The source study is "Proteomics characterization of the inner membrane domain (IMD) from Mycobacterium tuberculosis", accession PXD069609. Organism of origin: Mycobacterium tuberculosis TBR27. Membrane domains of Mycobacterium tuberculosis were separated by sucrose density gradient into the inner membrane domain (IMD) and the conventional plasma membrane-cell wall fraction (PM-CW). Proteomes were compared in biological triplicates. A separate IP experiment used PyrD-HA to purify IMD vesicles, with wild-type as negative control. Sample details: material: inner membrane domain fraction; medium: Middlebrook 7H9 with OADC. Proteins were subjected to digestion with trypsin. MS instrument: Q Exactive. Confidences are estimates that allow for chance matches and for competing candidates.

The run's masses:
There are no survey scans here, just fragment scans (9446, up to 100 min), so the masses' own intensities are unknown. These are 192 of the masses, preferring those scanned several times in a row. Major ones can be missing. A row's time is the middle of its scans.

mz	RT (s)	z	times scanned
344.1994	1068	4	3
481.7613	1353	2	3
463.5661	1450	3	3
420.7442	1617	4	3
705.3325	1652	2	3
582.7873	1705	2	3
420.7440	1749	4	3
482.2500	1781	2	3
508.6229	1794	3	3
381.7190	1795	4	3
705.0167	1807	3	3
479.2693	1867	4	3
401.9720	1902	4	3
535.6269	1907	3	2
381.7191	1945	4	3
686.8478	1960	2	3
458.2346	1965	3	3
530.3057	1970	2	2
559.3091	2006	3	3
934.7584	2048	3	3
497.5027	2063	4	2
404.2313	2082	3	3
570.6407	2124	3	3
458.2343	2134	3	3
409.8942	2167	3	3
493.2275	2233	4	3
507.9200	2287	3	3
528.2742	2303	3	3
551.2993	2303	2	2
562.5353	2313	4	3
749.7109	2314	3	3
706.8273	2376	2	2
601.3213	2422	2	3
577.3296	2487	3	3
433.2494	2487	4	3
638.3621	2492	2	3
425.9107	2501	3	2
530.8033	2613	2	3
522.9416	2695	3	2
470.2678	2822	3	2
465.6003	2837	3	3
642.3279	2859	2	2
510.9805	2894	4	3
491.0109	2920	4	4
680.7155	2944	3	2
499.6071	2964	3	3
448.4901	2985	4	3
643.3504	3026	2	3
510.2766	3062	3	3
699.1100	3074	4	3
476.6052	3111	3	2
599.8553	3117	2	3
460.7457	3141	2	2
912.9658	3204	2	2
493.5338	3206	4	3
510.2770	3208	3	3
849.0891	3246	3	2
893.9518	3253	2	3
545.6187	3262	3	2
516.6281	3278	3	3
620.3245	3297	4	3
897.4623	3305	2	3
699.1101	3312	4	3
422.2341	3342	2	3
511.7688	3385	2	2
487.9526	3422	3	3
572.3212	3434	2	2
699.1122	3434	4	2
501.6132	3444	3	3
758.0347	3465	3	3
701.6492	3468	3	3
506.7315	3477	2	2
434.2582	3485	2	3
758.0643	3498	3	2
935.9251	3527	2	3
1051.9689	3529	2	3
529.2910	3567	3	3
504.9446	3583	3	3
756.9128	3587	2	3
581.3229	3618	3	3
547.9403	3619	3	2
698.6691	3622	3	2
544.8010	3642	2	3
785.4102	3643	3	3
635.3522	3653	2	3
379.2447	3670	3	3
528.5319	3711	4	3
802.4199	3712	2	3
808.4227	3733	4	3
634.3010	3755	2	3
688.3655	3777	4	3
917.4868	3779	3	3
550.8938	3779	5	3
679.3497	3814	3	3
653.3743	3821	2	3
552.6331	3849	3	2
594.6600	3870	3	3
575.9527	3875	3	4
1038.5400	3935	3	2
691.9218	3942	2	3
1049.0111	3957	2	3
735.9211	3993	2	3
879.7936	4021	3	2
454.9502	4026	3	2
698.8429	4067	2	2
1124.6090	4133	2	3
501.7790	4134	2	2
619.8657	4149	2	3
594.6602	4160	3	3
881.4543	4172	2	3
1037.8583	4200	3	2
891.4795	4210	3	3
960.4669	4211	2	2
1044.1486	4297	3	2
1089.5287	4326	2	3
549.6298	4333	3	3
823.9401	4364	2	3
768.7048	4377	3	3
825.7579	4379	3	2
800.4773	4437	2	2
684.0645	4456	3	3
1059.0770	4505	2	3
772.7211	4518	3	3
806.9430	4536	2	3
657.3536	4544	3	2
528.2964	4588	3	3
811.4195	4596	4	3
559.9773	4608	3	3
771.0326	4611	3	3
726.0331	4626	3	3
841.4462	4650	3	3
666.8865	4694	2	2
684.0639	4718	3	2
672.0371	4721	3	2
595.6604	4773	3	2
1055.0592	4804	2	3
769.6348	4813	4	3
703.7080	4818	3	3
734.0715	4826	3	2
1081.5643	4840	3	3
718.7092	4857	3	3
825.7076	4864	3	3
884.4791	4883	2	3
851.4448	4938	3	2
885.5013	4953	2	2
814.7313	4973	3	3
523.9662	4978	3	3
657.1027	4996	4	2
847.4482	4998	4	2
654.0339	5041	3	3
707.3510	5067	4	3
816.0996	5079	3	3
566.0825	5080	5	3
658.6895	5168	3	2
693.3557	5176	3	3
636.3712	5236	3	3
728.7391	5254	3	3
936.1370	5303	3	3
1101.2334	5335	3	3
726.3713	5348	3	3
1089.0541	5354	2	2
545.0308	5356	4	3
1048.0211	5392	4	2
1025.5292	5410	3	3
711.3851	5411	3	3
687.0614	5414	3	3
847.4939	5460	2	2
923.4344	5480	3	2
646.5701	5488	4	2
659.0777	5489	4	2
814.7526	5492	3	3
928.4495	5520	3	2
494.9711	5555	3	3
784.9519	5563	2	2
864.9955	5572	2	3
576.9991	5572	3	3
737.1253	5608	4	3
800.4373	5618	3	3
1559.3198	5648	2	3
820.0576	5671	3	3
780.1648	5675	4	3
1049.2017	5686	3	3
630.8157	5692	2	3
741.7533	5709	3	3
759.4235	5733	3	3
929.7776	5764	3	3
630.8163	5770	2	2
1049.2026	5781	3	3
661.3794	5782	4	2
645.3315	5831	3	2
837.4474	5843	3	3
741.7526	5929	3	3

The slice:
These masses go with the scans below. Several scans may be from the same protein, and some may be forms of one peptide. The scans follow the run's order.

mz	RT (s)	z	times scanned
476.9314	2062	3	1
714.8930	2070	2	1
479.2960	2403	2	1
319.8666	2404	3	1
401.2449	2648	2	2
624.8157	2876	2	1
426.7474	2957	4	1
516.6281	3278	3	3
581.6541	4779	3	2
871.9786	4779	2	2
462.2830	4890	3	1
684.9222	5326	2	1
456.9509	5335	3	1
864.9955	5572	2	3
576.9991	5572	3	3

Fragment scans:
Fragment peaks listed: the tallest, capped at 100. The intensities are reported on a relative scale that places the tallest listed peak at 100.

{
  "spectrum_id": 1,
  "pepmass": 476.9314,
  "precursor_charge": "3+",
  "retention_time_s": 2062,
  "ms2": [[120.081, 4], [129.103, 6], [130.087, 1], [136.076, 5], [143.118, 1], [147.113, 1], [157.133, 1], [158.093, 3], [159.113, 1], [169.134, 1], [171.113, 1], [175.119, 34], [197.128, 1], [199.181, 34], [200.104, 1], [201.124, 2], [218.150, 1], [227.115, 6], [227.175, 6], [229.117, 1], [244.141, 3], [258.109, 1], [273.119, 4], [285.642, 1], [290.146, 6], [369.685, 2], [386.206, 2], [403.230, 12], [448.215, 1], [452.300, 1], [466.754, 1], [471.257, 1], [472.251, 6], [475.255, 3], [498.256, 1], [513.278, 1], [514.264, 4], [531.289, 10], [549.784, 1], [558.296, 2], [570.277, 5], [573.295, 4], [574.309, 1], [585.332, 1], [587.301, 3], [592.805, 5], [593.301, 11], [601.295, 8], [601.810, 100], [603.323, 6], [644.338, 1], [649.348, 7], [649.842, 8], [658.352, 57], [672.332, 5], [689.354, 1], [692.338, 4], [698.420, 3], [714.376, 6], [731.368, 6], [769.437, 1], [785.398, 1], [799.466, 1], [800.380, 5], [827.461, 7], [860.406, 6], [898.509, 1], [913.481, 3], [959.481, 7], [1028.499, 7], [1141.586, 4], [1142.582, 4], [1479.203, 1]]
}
Proposed peptides:
1. IISRVEEAQLDR, 0.99
Source protein: Manganese-exporting P-type ATPase (ctpC, P9WPT5)
Marked peaks: 158.093 [y1-NH3] | 175.119 [y1] | 199.181 [a2] | 200.104 [internal-AQ] | 201.124 [internal-IS] | 227.175 [b2] | 229.117 [internal-VE] | 244.141 [internal-SR] | 273.119 [y2-NH3] | 290.146 [y2] | 386.206 [y3-NH3] | 403.230 [y3] | 452.300 [b4-H2O] | 471.257 [precursor-NH3(3+)] | 472.251 [internal-SRVE] | 513.278 [y4-H2O] | 514.264 [y4-NH3] | 531.289 [y4] | 549.784 [y9-NH3(2+)] | 558.296 [y9(2+)] | 592.805 [y10-H2O(2+)] | 593.301 [y10-NH3(2+)] | 601.810 [y10(2+)] | 649.348 [y11-H2O(2+)] | 649.842 [y11-NH3(2+)] | 658.352 [y11(2+)] | 698.420 [b6] | 731.368 [y6] | 799.466 [a7] | 827.461 [b7] | 860.406 [y7] | 959.481 [y8]

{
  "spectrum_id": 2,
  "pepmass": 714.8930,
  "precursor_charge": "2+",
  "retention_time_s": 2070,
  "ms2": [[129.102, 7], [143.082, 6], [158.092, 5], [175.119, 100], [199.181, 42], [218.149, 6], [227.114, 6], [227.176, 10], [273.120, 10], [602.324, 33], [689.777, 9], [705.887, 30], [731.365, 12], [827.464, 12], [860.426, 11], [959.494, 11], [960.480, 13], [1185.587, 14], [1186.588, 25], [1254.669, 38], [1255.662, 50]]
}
The same neutral mass as scan 1, in a different charge state and at about the same time. Shared peaks include that scan's b2, b7, y1, y6, y7 and y8.
Proposed peptides:
1. IISRVEEAQLDR, 0.99
Source protein: Manganese-exporting P-type ATPase (ctpC, P9WPT5)
Marked peaks: 158.092 [y1-NH3] | 175.119 [y1] | 199.181 [a2] | 227.176 [b2] | 273.120 [y2-NH3] | 602.324 [y5] | 705.887 [precursor-H2O(2+)] | 731.365 [y6] | 827.464 [b7] | 860.426 [y7] | 959.494 [y8] | 1185.587 [y10-NH3] | 1254.669 [b11] | 1255.662 [b11 iso1]

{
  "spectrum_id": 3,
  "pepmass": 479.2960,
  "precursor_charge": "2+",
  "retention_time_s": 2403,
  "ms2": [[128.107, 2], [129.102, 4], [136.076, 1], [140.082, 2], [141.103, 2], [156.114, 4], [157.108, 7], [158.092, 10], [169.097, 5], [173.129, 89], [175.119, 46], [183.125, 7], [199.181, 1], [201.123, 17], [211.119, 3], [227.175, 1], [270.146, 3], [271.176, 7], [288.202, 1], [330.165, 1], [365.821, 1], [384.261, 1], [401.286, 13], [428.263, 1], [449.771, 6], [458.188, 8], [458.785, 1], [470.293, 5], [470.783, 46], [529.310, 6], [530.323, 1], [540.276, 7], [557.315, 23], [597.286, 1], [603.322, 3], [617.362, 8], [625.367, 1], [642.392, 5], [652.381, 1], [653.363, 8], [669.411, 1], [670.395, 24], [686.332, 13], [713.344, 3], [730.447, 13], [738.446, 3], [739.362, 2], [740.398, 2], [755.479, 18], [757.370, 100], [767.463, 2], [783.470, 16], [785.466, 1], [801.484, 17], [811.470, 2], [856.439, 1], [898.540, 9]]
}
Proposed peptides:
1. RAISELLR, 0.98
Source protein: Manganese-exporting P-type ATPase (ctpC, P9WPT5) (or a close relative)
Marked peaks: 157.108 [y1-H2O] | 158.092 [y1-NH3] | 173.129 [internal-IS-CO] | 175.119 [y1] | 199.181 [internal-LL-CO] | 201.123 [internal-IS] | 211.119 [b2-NH3] | 227.175 [internal-LL] | 270.146 [b5-H2O(2+)] | 271.176 [y2-NH3] | 288.202 [y2] | 330.165 [internal-ISE] | 384.261 [y3-NH3] | 401.286 [y3] | 428.263 [b4] | 470.293 [precursor-H2O(2+)] | 470.783 [precursor-NH3(2+)] | 529.310 [a5] | 530.323 [y4] | 540.276 [b5-NH3] | 557.315 [b5] | 617.362 [y5] | 642.392 [a6] | 652.381 [b6-H2O] | 653.363 [b6-NH3] | 670.395 [b6] | 730.447 [y6] | 755.479 [a7] | 783.470 [b7] | 801.484 [y7]

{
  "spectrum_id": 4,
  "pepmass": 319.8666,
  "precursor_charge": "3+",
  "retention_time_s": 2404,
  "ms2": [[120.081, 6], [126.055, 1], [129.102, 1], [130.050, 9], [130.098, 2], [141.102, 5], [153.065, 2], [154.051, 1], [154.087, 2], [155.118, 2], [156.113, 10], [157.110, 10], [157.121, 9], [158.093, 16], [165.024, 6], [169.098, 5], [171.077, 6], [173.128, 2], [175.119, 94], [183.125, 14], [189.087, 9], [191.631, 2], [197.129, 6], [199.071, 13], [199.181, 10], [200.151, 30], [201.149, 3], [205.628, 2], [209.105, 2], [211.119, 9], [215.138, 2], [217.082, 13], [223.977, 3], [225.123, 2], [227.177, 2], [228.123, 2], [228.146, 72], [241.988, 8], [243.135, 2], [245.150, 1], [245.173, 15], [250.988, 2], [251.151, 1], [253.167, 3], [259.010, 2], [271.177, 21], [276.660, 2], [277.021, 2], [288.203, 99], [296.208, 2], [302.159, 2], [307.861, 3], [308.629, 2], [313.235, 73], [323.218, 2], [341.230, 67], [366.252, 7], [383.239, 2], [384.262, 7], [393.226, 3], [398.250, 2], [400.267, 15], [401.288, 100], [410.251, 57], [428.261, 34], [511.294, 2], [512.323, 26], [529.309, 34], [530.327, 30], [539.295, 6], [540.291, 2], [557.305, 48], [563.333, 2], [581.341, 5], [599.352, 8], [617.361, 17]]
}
The same neutral mass as scan 3, in a different charge state and at about the same time. Shared peaks include that scan's b4, b5, y1, y2, y3, y4 and y5.
Proposed peptides:
1. RAISELLR, 0.98
Source protein: Manganese-exporting P-type ATPase (ctpC, P9WPT5) (or a close relative)
Marked peaks: 157.110 [y1-H2O] | 158.093 [y1-NH3] | 175.119 [y1] | 189.087 [internal-SE-CO] | 199.071 [internal-SE-H2O] | 199.181 [internal-LL-CO] | 200.151 [a2] | 201.149 [y3(2+)] | 205.628 [b4-H2O(2+)] | 211.119 [b2-NH3] | 215.138 [internal-EL-CO] | 217.082 [internal-SE] | 225.123 [internal-EL-H2O] | 227.177 [internal-LL] | 228.146 [b2] | 243.135 [internal-EL] | 271.177 [y2-NH3] | 288.203 [y2] | 313.235 [a3] | 323.218 [b3-H2O] | 341.230 [b3] | 383.239 [b7-H2O(2+)] | 384.262 [y3-NH3] | 400.267 [a4] | 401.288 [y3] | 410.251 [b4-H2O] | 428.261 [b4] | 512.323 [y4-H2O] | 529.309 [a5] | 530.327 [y4] | 539.295 [b5-H2O] | 540.291 [b5-H2O iso1] | 557.305 [b5] | 599.352 [y5-H2O] | 617.361 [y5]

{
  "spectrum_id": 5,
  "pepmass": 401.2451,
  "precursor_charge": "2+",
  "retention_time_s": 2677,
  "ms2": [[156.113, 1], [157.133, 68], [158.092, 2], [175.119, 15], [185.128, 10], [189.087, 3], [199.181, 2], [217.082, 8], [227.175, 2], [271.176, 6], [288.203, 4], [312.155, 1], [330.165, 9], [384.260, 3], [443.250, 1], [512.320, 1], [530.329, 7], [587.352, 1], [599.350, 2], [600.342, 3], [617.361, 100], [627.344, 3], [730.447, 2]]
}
Compared with scan 3, the neutral mass is about 156.10 Da lighter. The peaks in common include that scan's y1, y2, y4, y5 and y6.
Proposed peptides:
1. AISELLR, 0.85
2. ALSELLR, 0.10
Source protein: Manganese-exporting P-type ATPase (ctpC, P9WPT5) (or a close relative)
Marked peaks (top candidate): 157.133 [a2] | 158.092 [y1-NH3] | 175.119 [y1] | 185.128 [b2] | 189.087 [internal-SE-CO] | 199.181 [internal-LL-CO] | 217.082 [internal-SE] | 227.175 [internal-LL] | 271.176 [y2-NH3] | 288.203 [y2] | 312.155 [internal-ISE-H2O] | 330.165 [internal-ISE] | 384.260 [y3-NH3] | 443.250 [internal-ISEL] | 512.320 [y4-H2O] | 530.329 [y4] | 599.350 [y5-H2O] | 617.361 [y5] | 730.447 [y6]

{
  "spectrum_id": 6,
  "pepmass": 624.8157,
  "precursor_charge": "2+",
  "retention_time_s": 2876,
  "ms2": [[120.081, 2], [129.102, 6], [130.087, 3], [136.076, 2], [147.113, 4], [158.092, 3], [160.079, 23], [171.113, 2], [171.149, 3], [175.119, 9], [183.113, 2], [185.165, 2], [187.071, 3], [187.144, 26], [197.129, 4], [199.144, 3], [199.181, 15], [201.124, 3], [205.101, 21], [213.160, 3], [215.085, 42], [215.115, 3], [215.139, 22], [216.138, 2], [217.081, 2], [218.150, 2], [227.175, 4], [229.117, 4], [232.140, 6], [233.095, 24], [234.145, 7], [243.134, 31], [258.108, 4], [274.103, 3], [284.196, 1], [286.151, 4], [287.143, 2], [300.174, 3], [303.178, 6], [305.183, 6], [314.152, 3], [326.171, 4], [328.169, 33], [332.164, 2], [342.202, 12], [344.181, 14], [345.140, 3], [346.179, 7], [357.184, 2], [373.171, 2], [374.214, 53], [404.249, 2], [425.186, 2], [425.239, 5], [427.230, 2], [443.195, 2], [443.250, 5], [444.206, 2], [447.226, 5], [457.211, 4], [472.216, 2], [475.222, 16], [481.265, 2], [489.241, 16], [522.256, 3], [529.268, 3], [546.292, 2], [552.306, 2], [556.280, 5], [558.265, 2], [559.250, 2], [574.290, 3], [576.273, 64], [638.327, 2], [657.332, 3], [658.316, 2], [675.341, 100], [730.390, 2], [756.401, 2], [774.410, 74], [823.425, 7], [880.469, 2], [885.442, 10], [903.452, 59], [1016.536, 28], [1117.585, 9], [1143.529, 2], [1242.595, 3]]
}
Proposed peptides:
1. MTLEVVSDAAGR, 0.99
Source protein: Manganese-exporting P-type ATPase (ctpC, P9WPT5)
Marked peaks: 158.092 [y1-NH3] | 171.149 [internal-VV-CO] | 175.119 [y1] | 187.071 [internal-DA] | 187.144 [internal-TL-CO] | 197.129 [internal-TL-H2O] | 199.144 [internal-VV] | 201.124 [internal-EV-CO] | 205.101 [a2] | 215.085 [b2-H2O] | 215.115 [y2-NH3] | 215.139 [internal-TL] | 229.117 [internal-EV] | 232.140 [y2] | 233.095 [b2] | 243.134 [internal-LE] | 258.108 [internal-DAA] | 274.103 [internal-SDA] | 286.151 [y3-NH3] | 303.178 [y3] | 326.171 [internal-TLE-H2O] | 328.169 [b3-H2O] | 342.202 [internal-LEV] | 344.181 [internal-TLE] | 345.140 [internal-SDAA] | 346.179 [b3] | 357.184 [y4-NH3] | 373.171 [internal-VSDA] | 374.214 [y4] | 443.250 [internal-TLEV] | 447.226 [a4] | 457.211 [b4-H2O] | 472.216 [y5-NH3] | 475.222 [b4] | 489.241 [y5] | 546.292 [a5] | 556.280 [b5-H2O] | 558.265 [y6-H2O] | 559.250 [y6-NH3] | 574.290 [b5] | 576.273 [y6] | 657.332 [y7-H2O] | 658.316 [y7-NH3] | 675.341 [y7] | 756.401 [y8-H2O] | 774.410 [y8] | 885.442 [y9-H2O] | 903.452 [y9] | 1016.536 [y10] | 1117.585 [y11]

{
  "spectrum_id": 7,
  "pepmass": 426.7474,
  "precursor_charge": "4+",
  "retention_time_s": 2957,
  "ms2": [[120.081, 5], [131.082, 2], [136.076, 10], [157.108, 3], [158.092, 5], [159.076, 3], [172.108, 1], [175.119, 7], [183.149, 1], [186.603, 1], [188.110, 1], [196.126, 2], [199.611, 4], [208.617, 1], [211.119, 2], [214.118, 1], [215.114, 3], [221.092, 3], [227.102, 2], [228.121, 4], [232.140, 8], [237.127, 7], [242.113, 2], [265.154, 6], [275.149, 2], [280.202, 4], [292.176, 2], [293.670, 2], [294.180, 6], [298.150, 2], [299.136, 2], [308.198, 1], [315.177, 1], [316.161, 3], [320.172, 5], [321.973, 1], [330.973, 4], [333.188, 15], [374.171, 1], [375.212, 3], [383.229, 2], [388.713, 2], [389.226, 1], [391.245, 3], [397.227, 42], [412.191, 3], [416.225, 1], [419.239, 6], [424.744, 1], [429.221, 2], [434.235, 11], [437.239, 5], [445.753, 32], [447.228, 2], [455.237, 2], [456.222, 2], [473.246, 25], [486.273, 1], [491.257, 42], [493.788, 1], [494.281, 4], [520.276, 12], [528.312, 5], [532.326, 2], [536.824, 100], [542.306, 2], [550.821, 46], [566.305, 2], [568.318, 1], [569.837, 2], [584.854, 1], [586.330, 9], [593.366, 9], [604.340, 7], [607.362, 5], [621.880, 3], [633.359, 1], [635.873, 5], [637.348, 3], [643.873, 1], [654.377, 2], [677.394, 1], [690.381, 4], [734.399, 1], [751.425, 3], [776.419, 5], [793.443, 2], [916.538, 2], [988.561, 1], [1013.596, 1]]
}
Proposed peptides:
1. RYVFARPPLLGTTGR, 0.99
Source protein: Manganese-exporting P-type ATPase (ctpC, P9WPT5)
Marked peaks: 120.081 [imm(F)] | 131.082 [internal-GT-CO] | 136.076 [imm(Y)] | 157.108 [y1-H2O] | 158.092 [y1-NH3] | 159.076 [internal-GT] | 175.119 [y1] | 208.617 [y4-H2O(2+)] | 215.114 [y2-NH3] | 232.140 [y2] | 237.127 [y5-H2O(2+)] | 265.154 [b6(3+)] | 292.176 [a2] | 293.670 [y6-H2O(2+)] | 308.198 [internal-PPL] | 315.177 [y3-H2O] | 316.161 [y3-NH3] | 320.172 [b2] | 333.188 [y3] | 375.212 [internal-FAR] | 388.713 [b6-NH3(2+)] | 391.245 [a3] | 397.227 [b6(2+)] | 416.225 [y4-H2O] | 419.239 [b3] | 434.235 [y4] | 437.239 [b7-NH3(2+)] | 445.753 [b7(2+)] | 473.246 [y5-H2O] | 491.257 [y5] | 494.281 [b8(2+)] | 542.306 [b9-NH3(2+)] | 550.821 [b9(2+)] | 566.305 [b4] | 569.837 [y11(2+)] | 586.330 [y6-H2O] | 604.340 [y6] | 607.362 [b10(2+)] | 635.873 [b11(2+)] | 637.348 [b5] | 677.394 [b12-H2O(2+)] | 776.419 [b6-NH3] | 793.443 [b6]

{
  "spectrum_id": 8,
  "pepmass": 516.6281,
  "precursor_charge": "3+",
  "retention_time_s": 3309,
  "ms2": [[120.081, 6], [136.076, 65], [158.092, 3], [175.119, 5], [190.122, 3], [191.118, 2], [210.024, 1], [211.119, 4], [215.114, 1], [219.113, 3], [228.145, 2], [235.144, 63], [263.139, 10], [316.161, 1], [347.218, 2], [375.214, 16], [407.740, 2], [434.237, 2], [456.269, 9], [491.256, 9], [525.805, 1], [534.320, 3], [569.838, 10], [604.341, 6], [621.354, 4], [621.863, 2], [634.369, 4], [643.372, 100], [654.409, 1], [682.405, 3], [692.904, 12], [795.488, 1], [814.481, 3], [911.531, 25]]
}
Compared with scan 7, this peptide measures about 156.10 Da lighter. The peaks in common include scan 7's y1, y4, y5, y6 and y11(2+). Moved by the same mass: that scan's b3 to 263.139 (b2 here).
Proposed peptides:
1. YVFARPPLLGTTGR, 0.99
Source protein: Manganese-exporting P-type ATPase (ctpC, P9WPT5)
Marked peaks: 120.081 [imm(F)] | 136.076 [imm(Y)] | 158.092 [y1-NH3] | 175.119 [y1] | 191.118 [internal-FA-CO] | 215.114 [y2-NH3] | 219.113 [internal-FA] | 228.145 [internal-AR] | 235.144 [a2] | 263.139 [b2] | 316.161 [y3-NH3] | 375.214 [internal-FAR] | 407.740 [y8(2+)] | 434.237 [y4] | 456.269 [y9(2+)] | 491.256 [y5] | 525.805 [y10-NH3(2+)] | 534.320 [y10(2+)] | 569.838 [y11(2+)] | 604.341 [y6] | 634.369 [y12-H2O(2+)] | 643.372 [y12(2+)] | 692.904 [y13(2+)] | 814.481 [y8] | 911.531 [y9]

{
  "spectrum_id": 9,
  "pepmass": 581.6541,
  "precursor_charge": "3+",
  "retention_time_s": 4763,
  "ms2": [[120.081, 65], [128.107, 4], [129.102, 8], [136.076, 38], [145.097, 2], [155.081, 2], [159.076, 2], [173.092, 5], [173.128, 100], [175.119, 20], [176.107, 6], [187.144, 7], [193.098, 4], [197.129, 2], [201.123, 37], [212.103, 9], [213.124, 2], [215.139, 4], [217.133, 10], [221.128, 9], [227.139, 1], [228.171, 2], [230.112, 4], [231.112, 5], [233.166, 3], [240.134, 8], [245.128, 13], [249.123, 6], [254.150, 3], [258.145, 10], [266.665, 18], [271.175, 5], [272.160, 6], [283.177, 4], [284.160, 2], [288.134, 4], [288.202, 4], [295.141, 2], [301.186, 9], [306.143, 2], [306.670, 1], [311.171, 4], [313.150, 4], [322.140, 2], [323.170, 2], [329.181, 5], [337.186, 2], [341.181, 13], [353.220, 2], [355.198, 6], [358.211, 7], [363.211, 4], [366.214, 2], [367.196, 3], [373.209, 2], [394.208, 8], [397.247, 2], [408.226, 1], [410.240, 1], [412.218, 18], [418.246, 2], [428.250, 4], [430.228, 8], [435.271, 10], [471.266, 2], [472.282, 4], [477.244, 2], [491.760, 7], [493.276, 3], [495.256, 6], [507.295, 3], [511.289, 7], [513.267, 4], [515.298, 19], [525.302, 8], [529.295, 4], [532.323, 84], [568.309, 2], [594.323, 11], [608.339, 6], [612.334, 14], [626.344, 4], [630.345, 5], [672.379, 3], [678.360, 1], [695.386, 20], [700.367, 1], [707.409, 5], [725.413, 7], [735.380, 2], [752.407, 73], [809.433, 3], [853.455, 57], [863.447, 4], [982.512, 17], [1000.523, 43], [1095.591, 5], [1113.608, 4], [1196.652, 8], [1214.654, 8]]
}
Proposed peptides:
1. TVATGVTIFTGYPFLR, 0.99
Source protein: Manganese-exporting P-type ATPase (ctpC, P9WPT5)
Marked peaks: 120.081 [imm(F)] | 136.076 [imm(Y)] | 145.097 [internal-AT-CO] | 155.081 [internal-AT-H2O] | 159.076 [internal-TG] | 173.092 [internal-AT] | 173.128 [a2] | 175.119 [y1] | 187.144 [internal-TI-CO] | 197.129 [internal-TI-H2O] | 201.123 [b2] | 212.103 [internal-ATG-H2O] | 215.139 [internal-TI] | 217.133 [internal-PF-CO] | 221.128 [internal-FT-CO] | 230.112 [internal-ATG] | 231.112 [internal-FT-H2O] | 240.134 [internal-TGV-H2O] | 245.128 [internal-PF] | 249.123 [internal-FT] | 254.150 [b3-H2O] | 258.145 [internal-TGV] | 266.665 [y4(2+)] | 271.175 [y2-NH3] | 272.160 [b3] | 288.134 [internal-FTG-H2O] | 288.202 [y2] | 306.143 [internal-FTG] | 322.140 [internal-TGY] | 329.181 [internal-VATG] | 355.198 [b4-H2O] | 358.211 [internal-PFL] | 373.209 [b4] | 412.218 [b5-H2O] | 418.246 [y3-NH3] | 430.228 [b5] | 435.271 [y3] | 491.760 [y8-H2O(2+)] | 511.289 [b6-H2O] | 515.298 [y4-NH3] | 529.295 [b6] | 532.323 [y4] | 612.334 [b7-H2O] | 630.345 [b7] | 678.360 [y5-NH3] | 695.386 [y5] | 725.413 [b8-H2O] | 735.380 [y6-NH3] | 752.407 [y6] | 853.455 [y7] | 982.512 [y8-H2O] | 1000.523 [y8] | 1095.591 [y9-H2O] | 1113.608 [y9] | 1196.652 [y10-H2O] | 1214.654 [y10]

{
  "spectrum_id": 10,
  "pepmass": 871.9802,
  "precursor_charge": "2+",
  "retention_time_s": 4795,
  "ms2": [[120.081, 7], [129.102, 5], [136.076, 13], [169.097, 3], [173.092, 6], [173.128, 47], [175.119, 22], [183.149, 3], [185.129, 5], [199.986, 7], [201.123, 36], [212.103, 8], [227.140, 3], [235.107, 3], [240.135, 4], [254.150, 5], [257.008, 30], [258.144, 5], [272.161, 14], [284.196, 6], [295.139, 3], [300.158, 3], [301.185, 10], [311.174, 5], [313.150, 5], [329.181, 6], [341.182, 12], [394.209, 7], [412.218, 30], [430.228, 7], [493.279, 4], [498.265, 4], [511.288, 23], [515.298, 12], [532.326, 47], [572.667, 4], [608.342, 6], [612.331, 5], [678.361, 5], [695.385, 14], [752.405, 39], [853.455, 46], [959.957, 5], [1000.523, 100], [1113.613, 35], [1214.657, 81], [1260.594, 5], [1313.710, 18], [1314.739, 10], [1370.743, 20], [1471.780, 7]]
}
Same neutral mass as scan 9, in a different charge state. Recurring here: scan 9's y1, y4, y5, y6, y7, y8, y9 and y10.
Proposed peptides:
1. TVATGVTIFTGYPFLR, 0.99
Source protein: Manganese-exporting P-type ATPase (ctpC, P9WPT5)
Marked peaks: 120.081 [imm(F)] | 136.076 [imm(Y)] | 173.092 [internal-AT] | 173.128 [a2] | 175.119 [y1] | 201.123 [b2] | 240.135 [internal-TGV-H2O] | 254.150 [b3-H2O] | 258.144 [internal-TGV] | 272.161 [b3] | 329.181 [internal-VATG] | 412.218 [b5-H2O] | 430.228 [b5] | 511.288 [b6-H2O] | 515.298 [y4-NH3] | 532.326 [y4] | 612.331 [b7-H2O] | 678.361 [y5-NH3] | 695.385 [y5] | 752.405 [y6] | 853.455 [y7] | 1000.523 [y8] | 1113.613 [y9] | 1214.657 [y10] | 1313.710 [y11] | 1370.743 [y12] | 1471.780 [y13]

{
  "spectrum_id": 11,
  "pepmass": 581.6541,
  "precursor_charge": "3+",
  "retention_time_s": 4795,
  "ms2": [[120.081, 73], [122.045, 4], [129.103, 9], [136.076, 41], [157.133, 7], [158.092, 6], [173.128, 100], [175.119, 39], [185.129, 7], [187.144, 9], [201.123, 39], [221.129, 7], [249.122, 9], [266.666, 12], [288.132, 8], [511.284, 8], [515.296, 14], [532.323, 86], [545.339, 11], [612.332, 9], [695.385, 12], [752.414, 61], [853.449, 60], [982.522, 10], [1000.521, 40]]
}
The same precursor as scan 9. Shared peaks include that scan's b2, y1, y4, y4(2+), y5, y6, y7 and y8.
Proposed peptides:
1. TVATGVTIFTGYPFLR, 0.90
Source protein: Manganese-exporting P-type ATPase (ctpC, P9WPT5)
Marked peaks: 120.081 [imm(F)] | 136.076 [imm(Y)] | 158.092 [y1-NH3] | 173.128 [a2] | 175.119 [y1] | 201.123 [b2] | 221.129 [internal-FT-CO] | 249.122 [internal-FT] | 266.666 [y4(2+)] | 511.284 [b6-H2O] | 515.296 [y4-NH3] | 532.323 [y4] | 612.332 [b7-H2O] | 695.385 [y5] | 752.414 [y6] | 853.449 [y7] | 982.522 [y8-H2O] | 1000.521 [y8]

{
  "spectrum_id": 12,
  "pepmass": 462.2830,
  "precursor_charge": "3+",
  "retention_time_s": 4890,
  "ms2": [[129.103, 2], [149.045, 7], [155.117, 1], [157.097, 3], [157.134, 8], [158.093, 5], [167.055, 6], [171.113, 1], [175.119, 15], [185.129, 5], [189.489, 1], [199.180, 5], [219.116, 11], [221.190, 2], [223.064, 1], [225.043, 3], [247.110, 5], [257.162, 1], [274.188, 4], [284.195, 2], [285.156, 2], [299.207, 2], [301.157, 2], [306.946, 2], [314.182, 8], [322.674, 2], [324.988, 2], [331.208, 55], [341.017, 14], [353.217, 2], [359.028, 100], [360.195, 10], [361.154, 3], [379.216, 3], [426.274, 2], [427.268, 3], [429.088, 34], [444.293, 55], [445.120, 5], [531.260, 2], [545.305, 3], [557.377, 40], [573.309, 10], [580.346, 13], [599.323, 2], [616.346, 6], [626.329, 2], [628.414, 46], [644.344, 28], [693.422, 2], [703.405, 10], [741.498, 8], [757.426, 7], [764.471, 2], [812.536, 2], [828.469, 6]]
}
Proposed peptides:
1. M(ox)VIGGVALALLGVR, 0.99
Source protein: Manganese-exporting P-type ATPase (ctpC, P9WPT5)
Marked peaks: 129.103 [internal-GV-CO] | 157.097 [internal-GV] | 157.134 [internal-AL-CO] | 158.093 [y1-NH3] | 171.113 [internal-IG] | 175.119 [y1] | 185.129 [internal-AL] | 219.116 [a2] | 247.110 [b2] | 257.162 [y2-NH3] | 274.188 [y2] | 284.195 [internal-VAL] | 285.156 [internal-GGVA] | 314.182 [y3-NH3] | 331.208 [y3] | 353.217 [b4-CH4SO] | 360.195 [b3] | 427.268 [y4-NH3] | 444.293 [y4] | 545.305 [a6] | 557.377 [y5] | 573.309 [b6] | 580.346 [b7-CH4SO] | 616.346 [a7] | 626.329 [b7-H2O] | 628.414 [y6] | 644.344 [b7] | 693.422 [b8-CH4SO] | 741.498 [y7] | 757.426 [b8] | 764.471 [b9-CH4SO] | 812.536 [y8] | 828.469 [b9]

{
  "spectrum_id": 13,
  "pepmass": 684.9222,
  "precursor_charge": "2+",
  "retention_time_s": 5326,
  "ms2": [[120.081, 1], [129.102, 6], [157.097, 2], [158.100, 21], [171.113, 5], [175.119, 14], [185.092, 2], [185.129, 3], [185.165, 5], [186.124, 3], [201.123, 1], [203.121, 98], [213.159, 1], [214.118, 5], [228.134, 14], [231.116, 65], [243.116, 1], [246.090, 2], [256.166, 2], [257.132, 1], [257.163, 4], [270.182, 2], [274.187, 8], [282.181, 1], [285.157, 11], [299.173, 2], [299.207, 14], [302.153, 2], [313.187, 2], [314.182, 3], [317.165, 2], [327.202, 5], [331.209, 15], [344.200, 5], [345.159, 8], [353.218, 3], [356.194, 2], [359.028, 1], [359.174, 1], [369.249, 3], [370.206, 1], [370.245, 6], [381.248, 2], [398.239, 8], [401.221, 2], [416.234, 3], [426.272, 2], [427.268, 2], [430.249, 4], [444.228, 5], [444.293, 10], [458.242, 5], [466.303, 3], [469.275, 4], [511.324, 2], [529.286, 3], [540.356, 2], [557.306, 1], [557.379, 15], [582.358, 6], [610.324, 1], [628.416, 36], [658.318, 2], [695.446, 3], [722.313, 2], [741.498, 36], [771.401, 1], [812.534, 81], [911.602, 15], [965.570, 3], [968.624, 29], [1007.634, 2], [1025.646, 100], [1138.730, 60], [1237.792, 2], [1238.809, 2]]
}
Against scan 12, this peptide measures about 16.00 Da lighter. Recurring here: scan 12's y1, y2, y3, y4, y5, y6, y7 and y8. Shifted by that mass: that scan's b2 to 231.116, b3 to 344.200, b6 to 557.306.
Proposed peptides:
1. MVIGGVALALLGVR, 0.99
Source protein: Manganese-exporting P-type ATPase (ctpC, P9WPT5)
Marked peaks: 129.102 [internal-GV-CO] | 157.097 [internal-GV] | 171.113 [internal-IG] | 175.119 [y1] | 185.129 [internal-AL] | 185.165 [internal-VI-CO] | 203.121 [a2] | 213.159 [internal-VI] | 214.118 [internal-GGV] | 228.134 [internal-IGG] | 231.116 [b2] | 256.166 [internal-ALA] | 257.163 [y2-NH3] | 270.182 [internal-VIG] | 274.187 [y2] | 285.157 [internal-GGVA] | 314.182 [y3-NH3] | 327.202 [internal-VIGG] | 331.209 [y3] | 344.200 [b3] | 369.249 [internal-ALAL] | 401.221 [b4] | 427.268 [y4-NH3] | 430.249 [a5] | 444.293 [y4] | 458.242 [b5] | 557.306 [b6] | 557.379 [y5] | 628.416 [y6] | 741.498 [y7] | 812.534 [y8] | 911.602 [y9] | 968.624 [y10] | 1025.646 [y11] | 1138.730 [y12] | 1237.792 [y13] | 1238.809 [y13 iso1]

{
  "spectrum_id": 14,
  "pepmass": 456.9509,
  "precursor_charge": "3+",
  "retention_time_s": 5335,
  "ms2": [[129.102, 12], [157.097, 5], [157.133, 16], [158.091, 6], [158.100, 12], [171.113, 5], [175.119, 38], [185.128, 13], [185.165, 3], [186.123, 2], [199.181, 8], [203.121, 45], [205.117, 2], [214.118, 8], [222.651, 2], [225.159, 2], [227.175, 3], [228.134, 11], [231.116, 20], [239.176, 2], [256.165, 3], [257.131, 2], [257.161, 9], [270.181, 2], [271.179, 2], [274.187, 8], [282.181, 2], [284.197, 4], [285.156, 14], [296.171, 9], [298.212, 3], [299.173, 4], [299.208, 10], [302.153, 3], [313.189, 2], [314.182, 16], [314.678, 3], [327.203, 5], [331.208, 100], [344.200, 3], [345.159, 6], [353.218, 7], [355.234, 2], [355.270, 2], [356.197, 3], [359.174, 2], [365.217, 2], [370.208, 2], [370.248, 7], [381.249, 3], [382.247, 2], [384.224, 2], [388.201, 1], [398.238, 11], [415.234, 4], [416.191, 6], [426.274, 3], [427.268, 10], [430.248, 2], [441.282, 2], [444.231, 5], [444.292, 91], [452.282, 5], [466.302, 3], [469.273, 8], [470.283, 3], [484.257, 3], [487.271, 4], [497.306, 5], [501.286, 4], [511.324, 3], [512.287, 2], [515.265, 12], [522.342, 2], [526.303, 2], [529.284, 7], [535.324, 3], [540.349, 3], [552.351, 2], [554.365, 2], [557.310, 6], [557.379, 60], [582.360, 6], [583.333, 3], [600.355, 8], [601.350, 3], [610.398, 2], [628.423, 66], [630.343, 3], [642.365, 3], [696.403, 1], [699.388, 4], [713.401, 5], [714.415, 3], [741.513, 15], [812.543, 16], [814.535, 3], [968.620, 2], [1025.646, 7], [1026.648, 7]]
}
The same neutral mass as scan 13, in a different charge state and at about the same time. The peaks in common include scan 13's y2, y3, y4, y5, y6, y8, y10 and y11.
Proposed peptides:
1. MVIGGVALALLGVR, 0.99
Source protein: Manganese-exporting P-type ATPase (ctpC, P9WPT5)
Marked peaks: 129.102 [internal-GV-CO] | 157.097 [internal-GV] | 157.133 [internal-AL-CO] | 158.091 [y1-NH3] | 171.113 [internal-IG] | 175.119 [y1] | 185.128 [internal-AL] | 199.181 [internal-LL-CO] | 203.121 [a2] | 214.118 [internal-GGV] | 222.651 [y4(2+)] | 227.175 [internal-LL] | 228.134 [internal-IGG] | 231.116 [b2] | 256.165 [internal-ALA] | 257.161 [y2-NH3] | 270.181 [internal-VIG] | 274.187 [y2] | 284.197 [internal-VAL] | 285.156 [internal-GGVA] | 298.212 [internal-LAL] | 314.182 [y3-NH3] | 327.203 [internal-VIGG] | 331.208 [y3] | 344.200 [b3] | 355.234 [internal-VALA] | 427.268 [y4-NH3] | 444.292 [y4] | 540.349 [y5-NH3] | 557.310 [b6] | 557.379 [y5] | 628.423 [y6] | 812.543 [y8] | 968.620 [y10] | 1025.646 [y11] | 1026.648 [y11 iso1]

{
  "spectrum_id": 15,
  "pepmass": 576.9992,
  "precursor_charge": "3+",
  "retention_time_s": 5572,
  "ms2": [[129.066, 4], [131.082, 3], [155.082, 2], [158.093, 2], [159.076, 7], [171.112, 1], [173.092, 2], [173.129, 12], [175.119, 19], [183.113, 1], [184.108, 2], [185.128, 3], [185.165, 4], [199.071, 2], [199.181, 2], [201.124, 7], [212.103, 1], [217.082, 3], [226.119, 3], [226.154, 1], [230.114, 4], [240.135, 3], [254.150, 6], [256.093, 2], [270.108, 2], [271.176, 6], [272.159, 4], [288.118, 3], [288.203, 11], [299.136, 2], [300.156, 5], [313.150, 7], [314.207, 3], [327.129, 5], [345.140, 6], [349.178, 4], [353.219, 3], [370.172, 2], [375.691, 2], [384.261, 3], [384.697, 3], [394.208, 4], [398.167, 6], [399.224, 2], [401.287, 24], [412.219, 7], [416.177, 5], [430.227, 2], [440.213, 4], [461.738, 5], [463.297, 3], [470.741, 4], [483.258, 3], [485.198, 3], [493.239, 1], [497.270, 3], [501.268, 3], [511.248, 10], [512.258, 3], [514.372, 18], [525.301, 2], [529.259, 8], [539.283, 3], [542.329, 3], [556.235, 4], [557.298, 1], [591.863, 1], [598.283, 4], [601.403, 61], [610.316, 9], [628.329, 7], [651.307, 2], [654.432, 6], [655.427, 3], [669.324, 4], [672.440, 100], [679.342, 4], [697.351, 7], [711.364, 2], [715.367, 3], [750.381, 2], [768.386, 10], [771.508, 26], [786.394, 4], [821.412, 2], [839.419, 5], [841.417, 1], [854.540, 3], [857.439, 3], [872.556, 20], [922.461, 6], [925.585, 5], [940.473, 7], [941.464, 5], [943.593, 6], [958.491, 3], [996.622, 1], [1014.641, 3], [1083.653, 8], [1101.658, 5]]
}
Proposed peptides:
1. AGTDALVSAATVASLILR, 0.99
Source protein: Manganese-exporting P-type ATPase (ctpC, P9WPT5)
Marked peaks: 129.066 [b2] | 131.082 [internal-GT-CO] | 155.082 [internal-AT-H2O] | 158.093 [y1-NH3] | 159.076 [internal-GT] | 171.112 [internal-VA] | 173.092 [internal-AT] | 173.129 [internal-TV-CO] | 175.119 [y1] | 183.113 [internal-TV-H2O] | 185.128 [internal-AL] | 199.071 [internal-TD-H2O] | 201.124 [internal-TV] | 212.103 [b3-H2O] | 217.082 [internal-TD] | 230.114 [b3] | 254.150 [internal-ATV-H2O] | 270.108 [internal-TDA-H2O] | 271.176 [y2-NH3] | 272.159 [internal-ATV] | 288.118 [internal-TDA] | 288.203 [y2] | 300.156 [internal-DAL] | 314.207 [internal-SLI] | 327.129 [b4-H2O] | 345.140 [b4] | 384.261 [y3-NH3] | 398.167 [b5-H2O] | 399.224 [internal-DALV] | 401.287 [y3] | 416.177 [b5] | 463.297 [y9-H2O(2+)] | 501.268 [a6] | 511.248 [b6-H2O] | 512.258 [b6-H2O iso1] | 514.372 [y4] | 529.259 [b6] | 542.329 [y11-H2O(2+)] | 591.863 [y12-H2O(2+)] | 601.403 [y5] | 610.316 [b7-H2O] | 628.329 [b7] | 654.432 [y6-H2O] | 655.427 [y6-H2O iso1] | 672.440 [y6] | 697.351 [b8-H2O] | 715.367 [b8] | 768.386 [b9-H2O] | 771.508 [y7] | 786.394 [b9] | 839.419 [b10-H2O] | 854.540 [y8-H2O] | 857.439 [b10] | 872.556 [y8] | 925.585 [y9-H2O] | 940.473 [b11-H2O] | 941.464 [b11-H2O iso1] | 943.593 [y9] | 958.491 [b11] | 996.622 [y10-H2O] | 1083.653 [y11-H2O] | 1101.658 [y11]

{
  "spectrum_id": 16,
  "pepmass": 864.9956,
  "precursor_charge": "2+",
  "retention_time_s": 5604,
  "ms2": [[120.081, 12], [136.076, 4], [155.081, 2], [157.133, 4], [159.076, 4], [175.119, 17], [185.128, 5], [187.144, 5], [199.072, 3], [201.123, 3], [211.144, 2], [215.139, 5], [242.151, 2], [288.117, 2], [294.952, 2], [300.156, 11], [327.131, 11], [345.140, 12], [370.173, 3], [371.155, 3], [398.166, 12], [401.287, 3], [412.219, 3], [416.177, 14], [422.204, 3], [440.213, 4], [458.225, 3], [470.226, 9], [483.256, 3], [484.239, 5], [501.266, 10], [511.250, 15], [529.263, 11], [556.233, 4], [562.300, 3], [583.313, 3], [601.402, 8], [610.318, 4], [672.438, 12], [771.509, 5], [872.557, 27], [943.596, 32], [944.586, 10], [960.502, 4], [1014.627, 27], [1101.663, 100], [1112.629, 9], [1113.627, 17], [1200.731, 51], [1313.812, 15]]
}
The same neutral mass as scan 15, at another charge. The peaks in common include that scan's y1, y3, y5, y6, y7, y8, y9 and y11.
Proposed peptides:
1. AGTDALVSAATVASLILR, 0.99
Source protein: Manganese-exporting P-type ATPase (ctpC, P9WPT5)
Marked peaks: 157.133 [internal-AL-CO] | 159.076 [internal-GT] | 175.119 [y1] | 185.128 [internal-AL] | 201.123 [internal-TV] | 288.117 [internal-TDA] | 300.156 [internal-DAL] | 327.131 [b4-H2O] | 345.140 [b4] | 398.166 [b5-H2O] | 401.287 [y3] | 416.177 [b5] | 501.266 [a6] | 511.250 [b6-H2O] | 529.263 [b6] | 601.402 [y5] | 610.318 [b7-H2O] | 672.438 [y6] | 771.509 [y7] | 872.557 [y8] | 943.596 [y9] | 944.586 [y9 iso1] | 1014.627 [y10] | 1101.663 [y11] | 1200.731 [y12] | 1313.812 [y13]

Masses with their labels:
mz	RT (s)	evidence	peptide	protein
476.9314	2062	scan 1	IISRVEEAQLDR	ctpC
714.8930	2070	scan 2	IISRVEEAQLDR	ctpC
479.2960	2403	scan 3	RAISELLR	ctpC (or a close relative)
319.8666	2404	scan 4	RAISELLR	ctpC (or a close relative)
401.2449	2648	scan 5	AISELLR	ctpC (or a close relative)
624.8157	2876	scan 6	MTLEVVSDAAGR	ctpC
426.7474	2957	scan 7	RYVFARPPLLGTTGR	ctpC
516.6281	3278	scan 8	YVFARPPLLGTTGR	ctpC
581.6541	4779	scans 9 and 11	TVATGVTIFTGYPFLR	ctpC
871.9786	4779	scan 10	TVATGVTIFTGYPFLR	ctpC
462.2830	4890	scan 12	M(ox)VIGGVALALLGVR	ctpC
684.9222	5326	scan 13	MVIGGVALALLGVR	ctpC
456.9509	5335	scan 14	MVIGGVALALLGVR	ctpC
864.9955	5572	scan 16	AGTDALVSAATVASLILR	ctpC
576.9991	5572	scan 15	AGTDALVSAATVASLILR	ctpC

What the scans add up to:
- Scans 1, 2, 3, 4, 5, 6, 7, 8, 9, 10, 11, 12, 13, 14, 15 and 16: 9 peptides of Manganese-exporting P-type ATPase (ctpC, P9WPT5). These scans cover residues 1-12, 99-143, 154-171, 199-206 and 310-321 of its 718 residues. 2 of the peptides could also come from a close relative.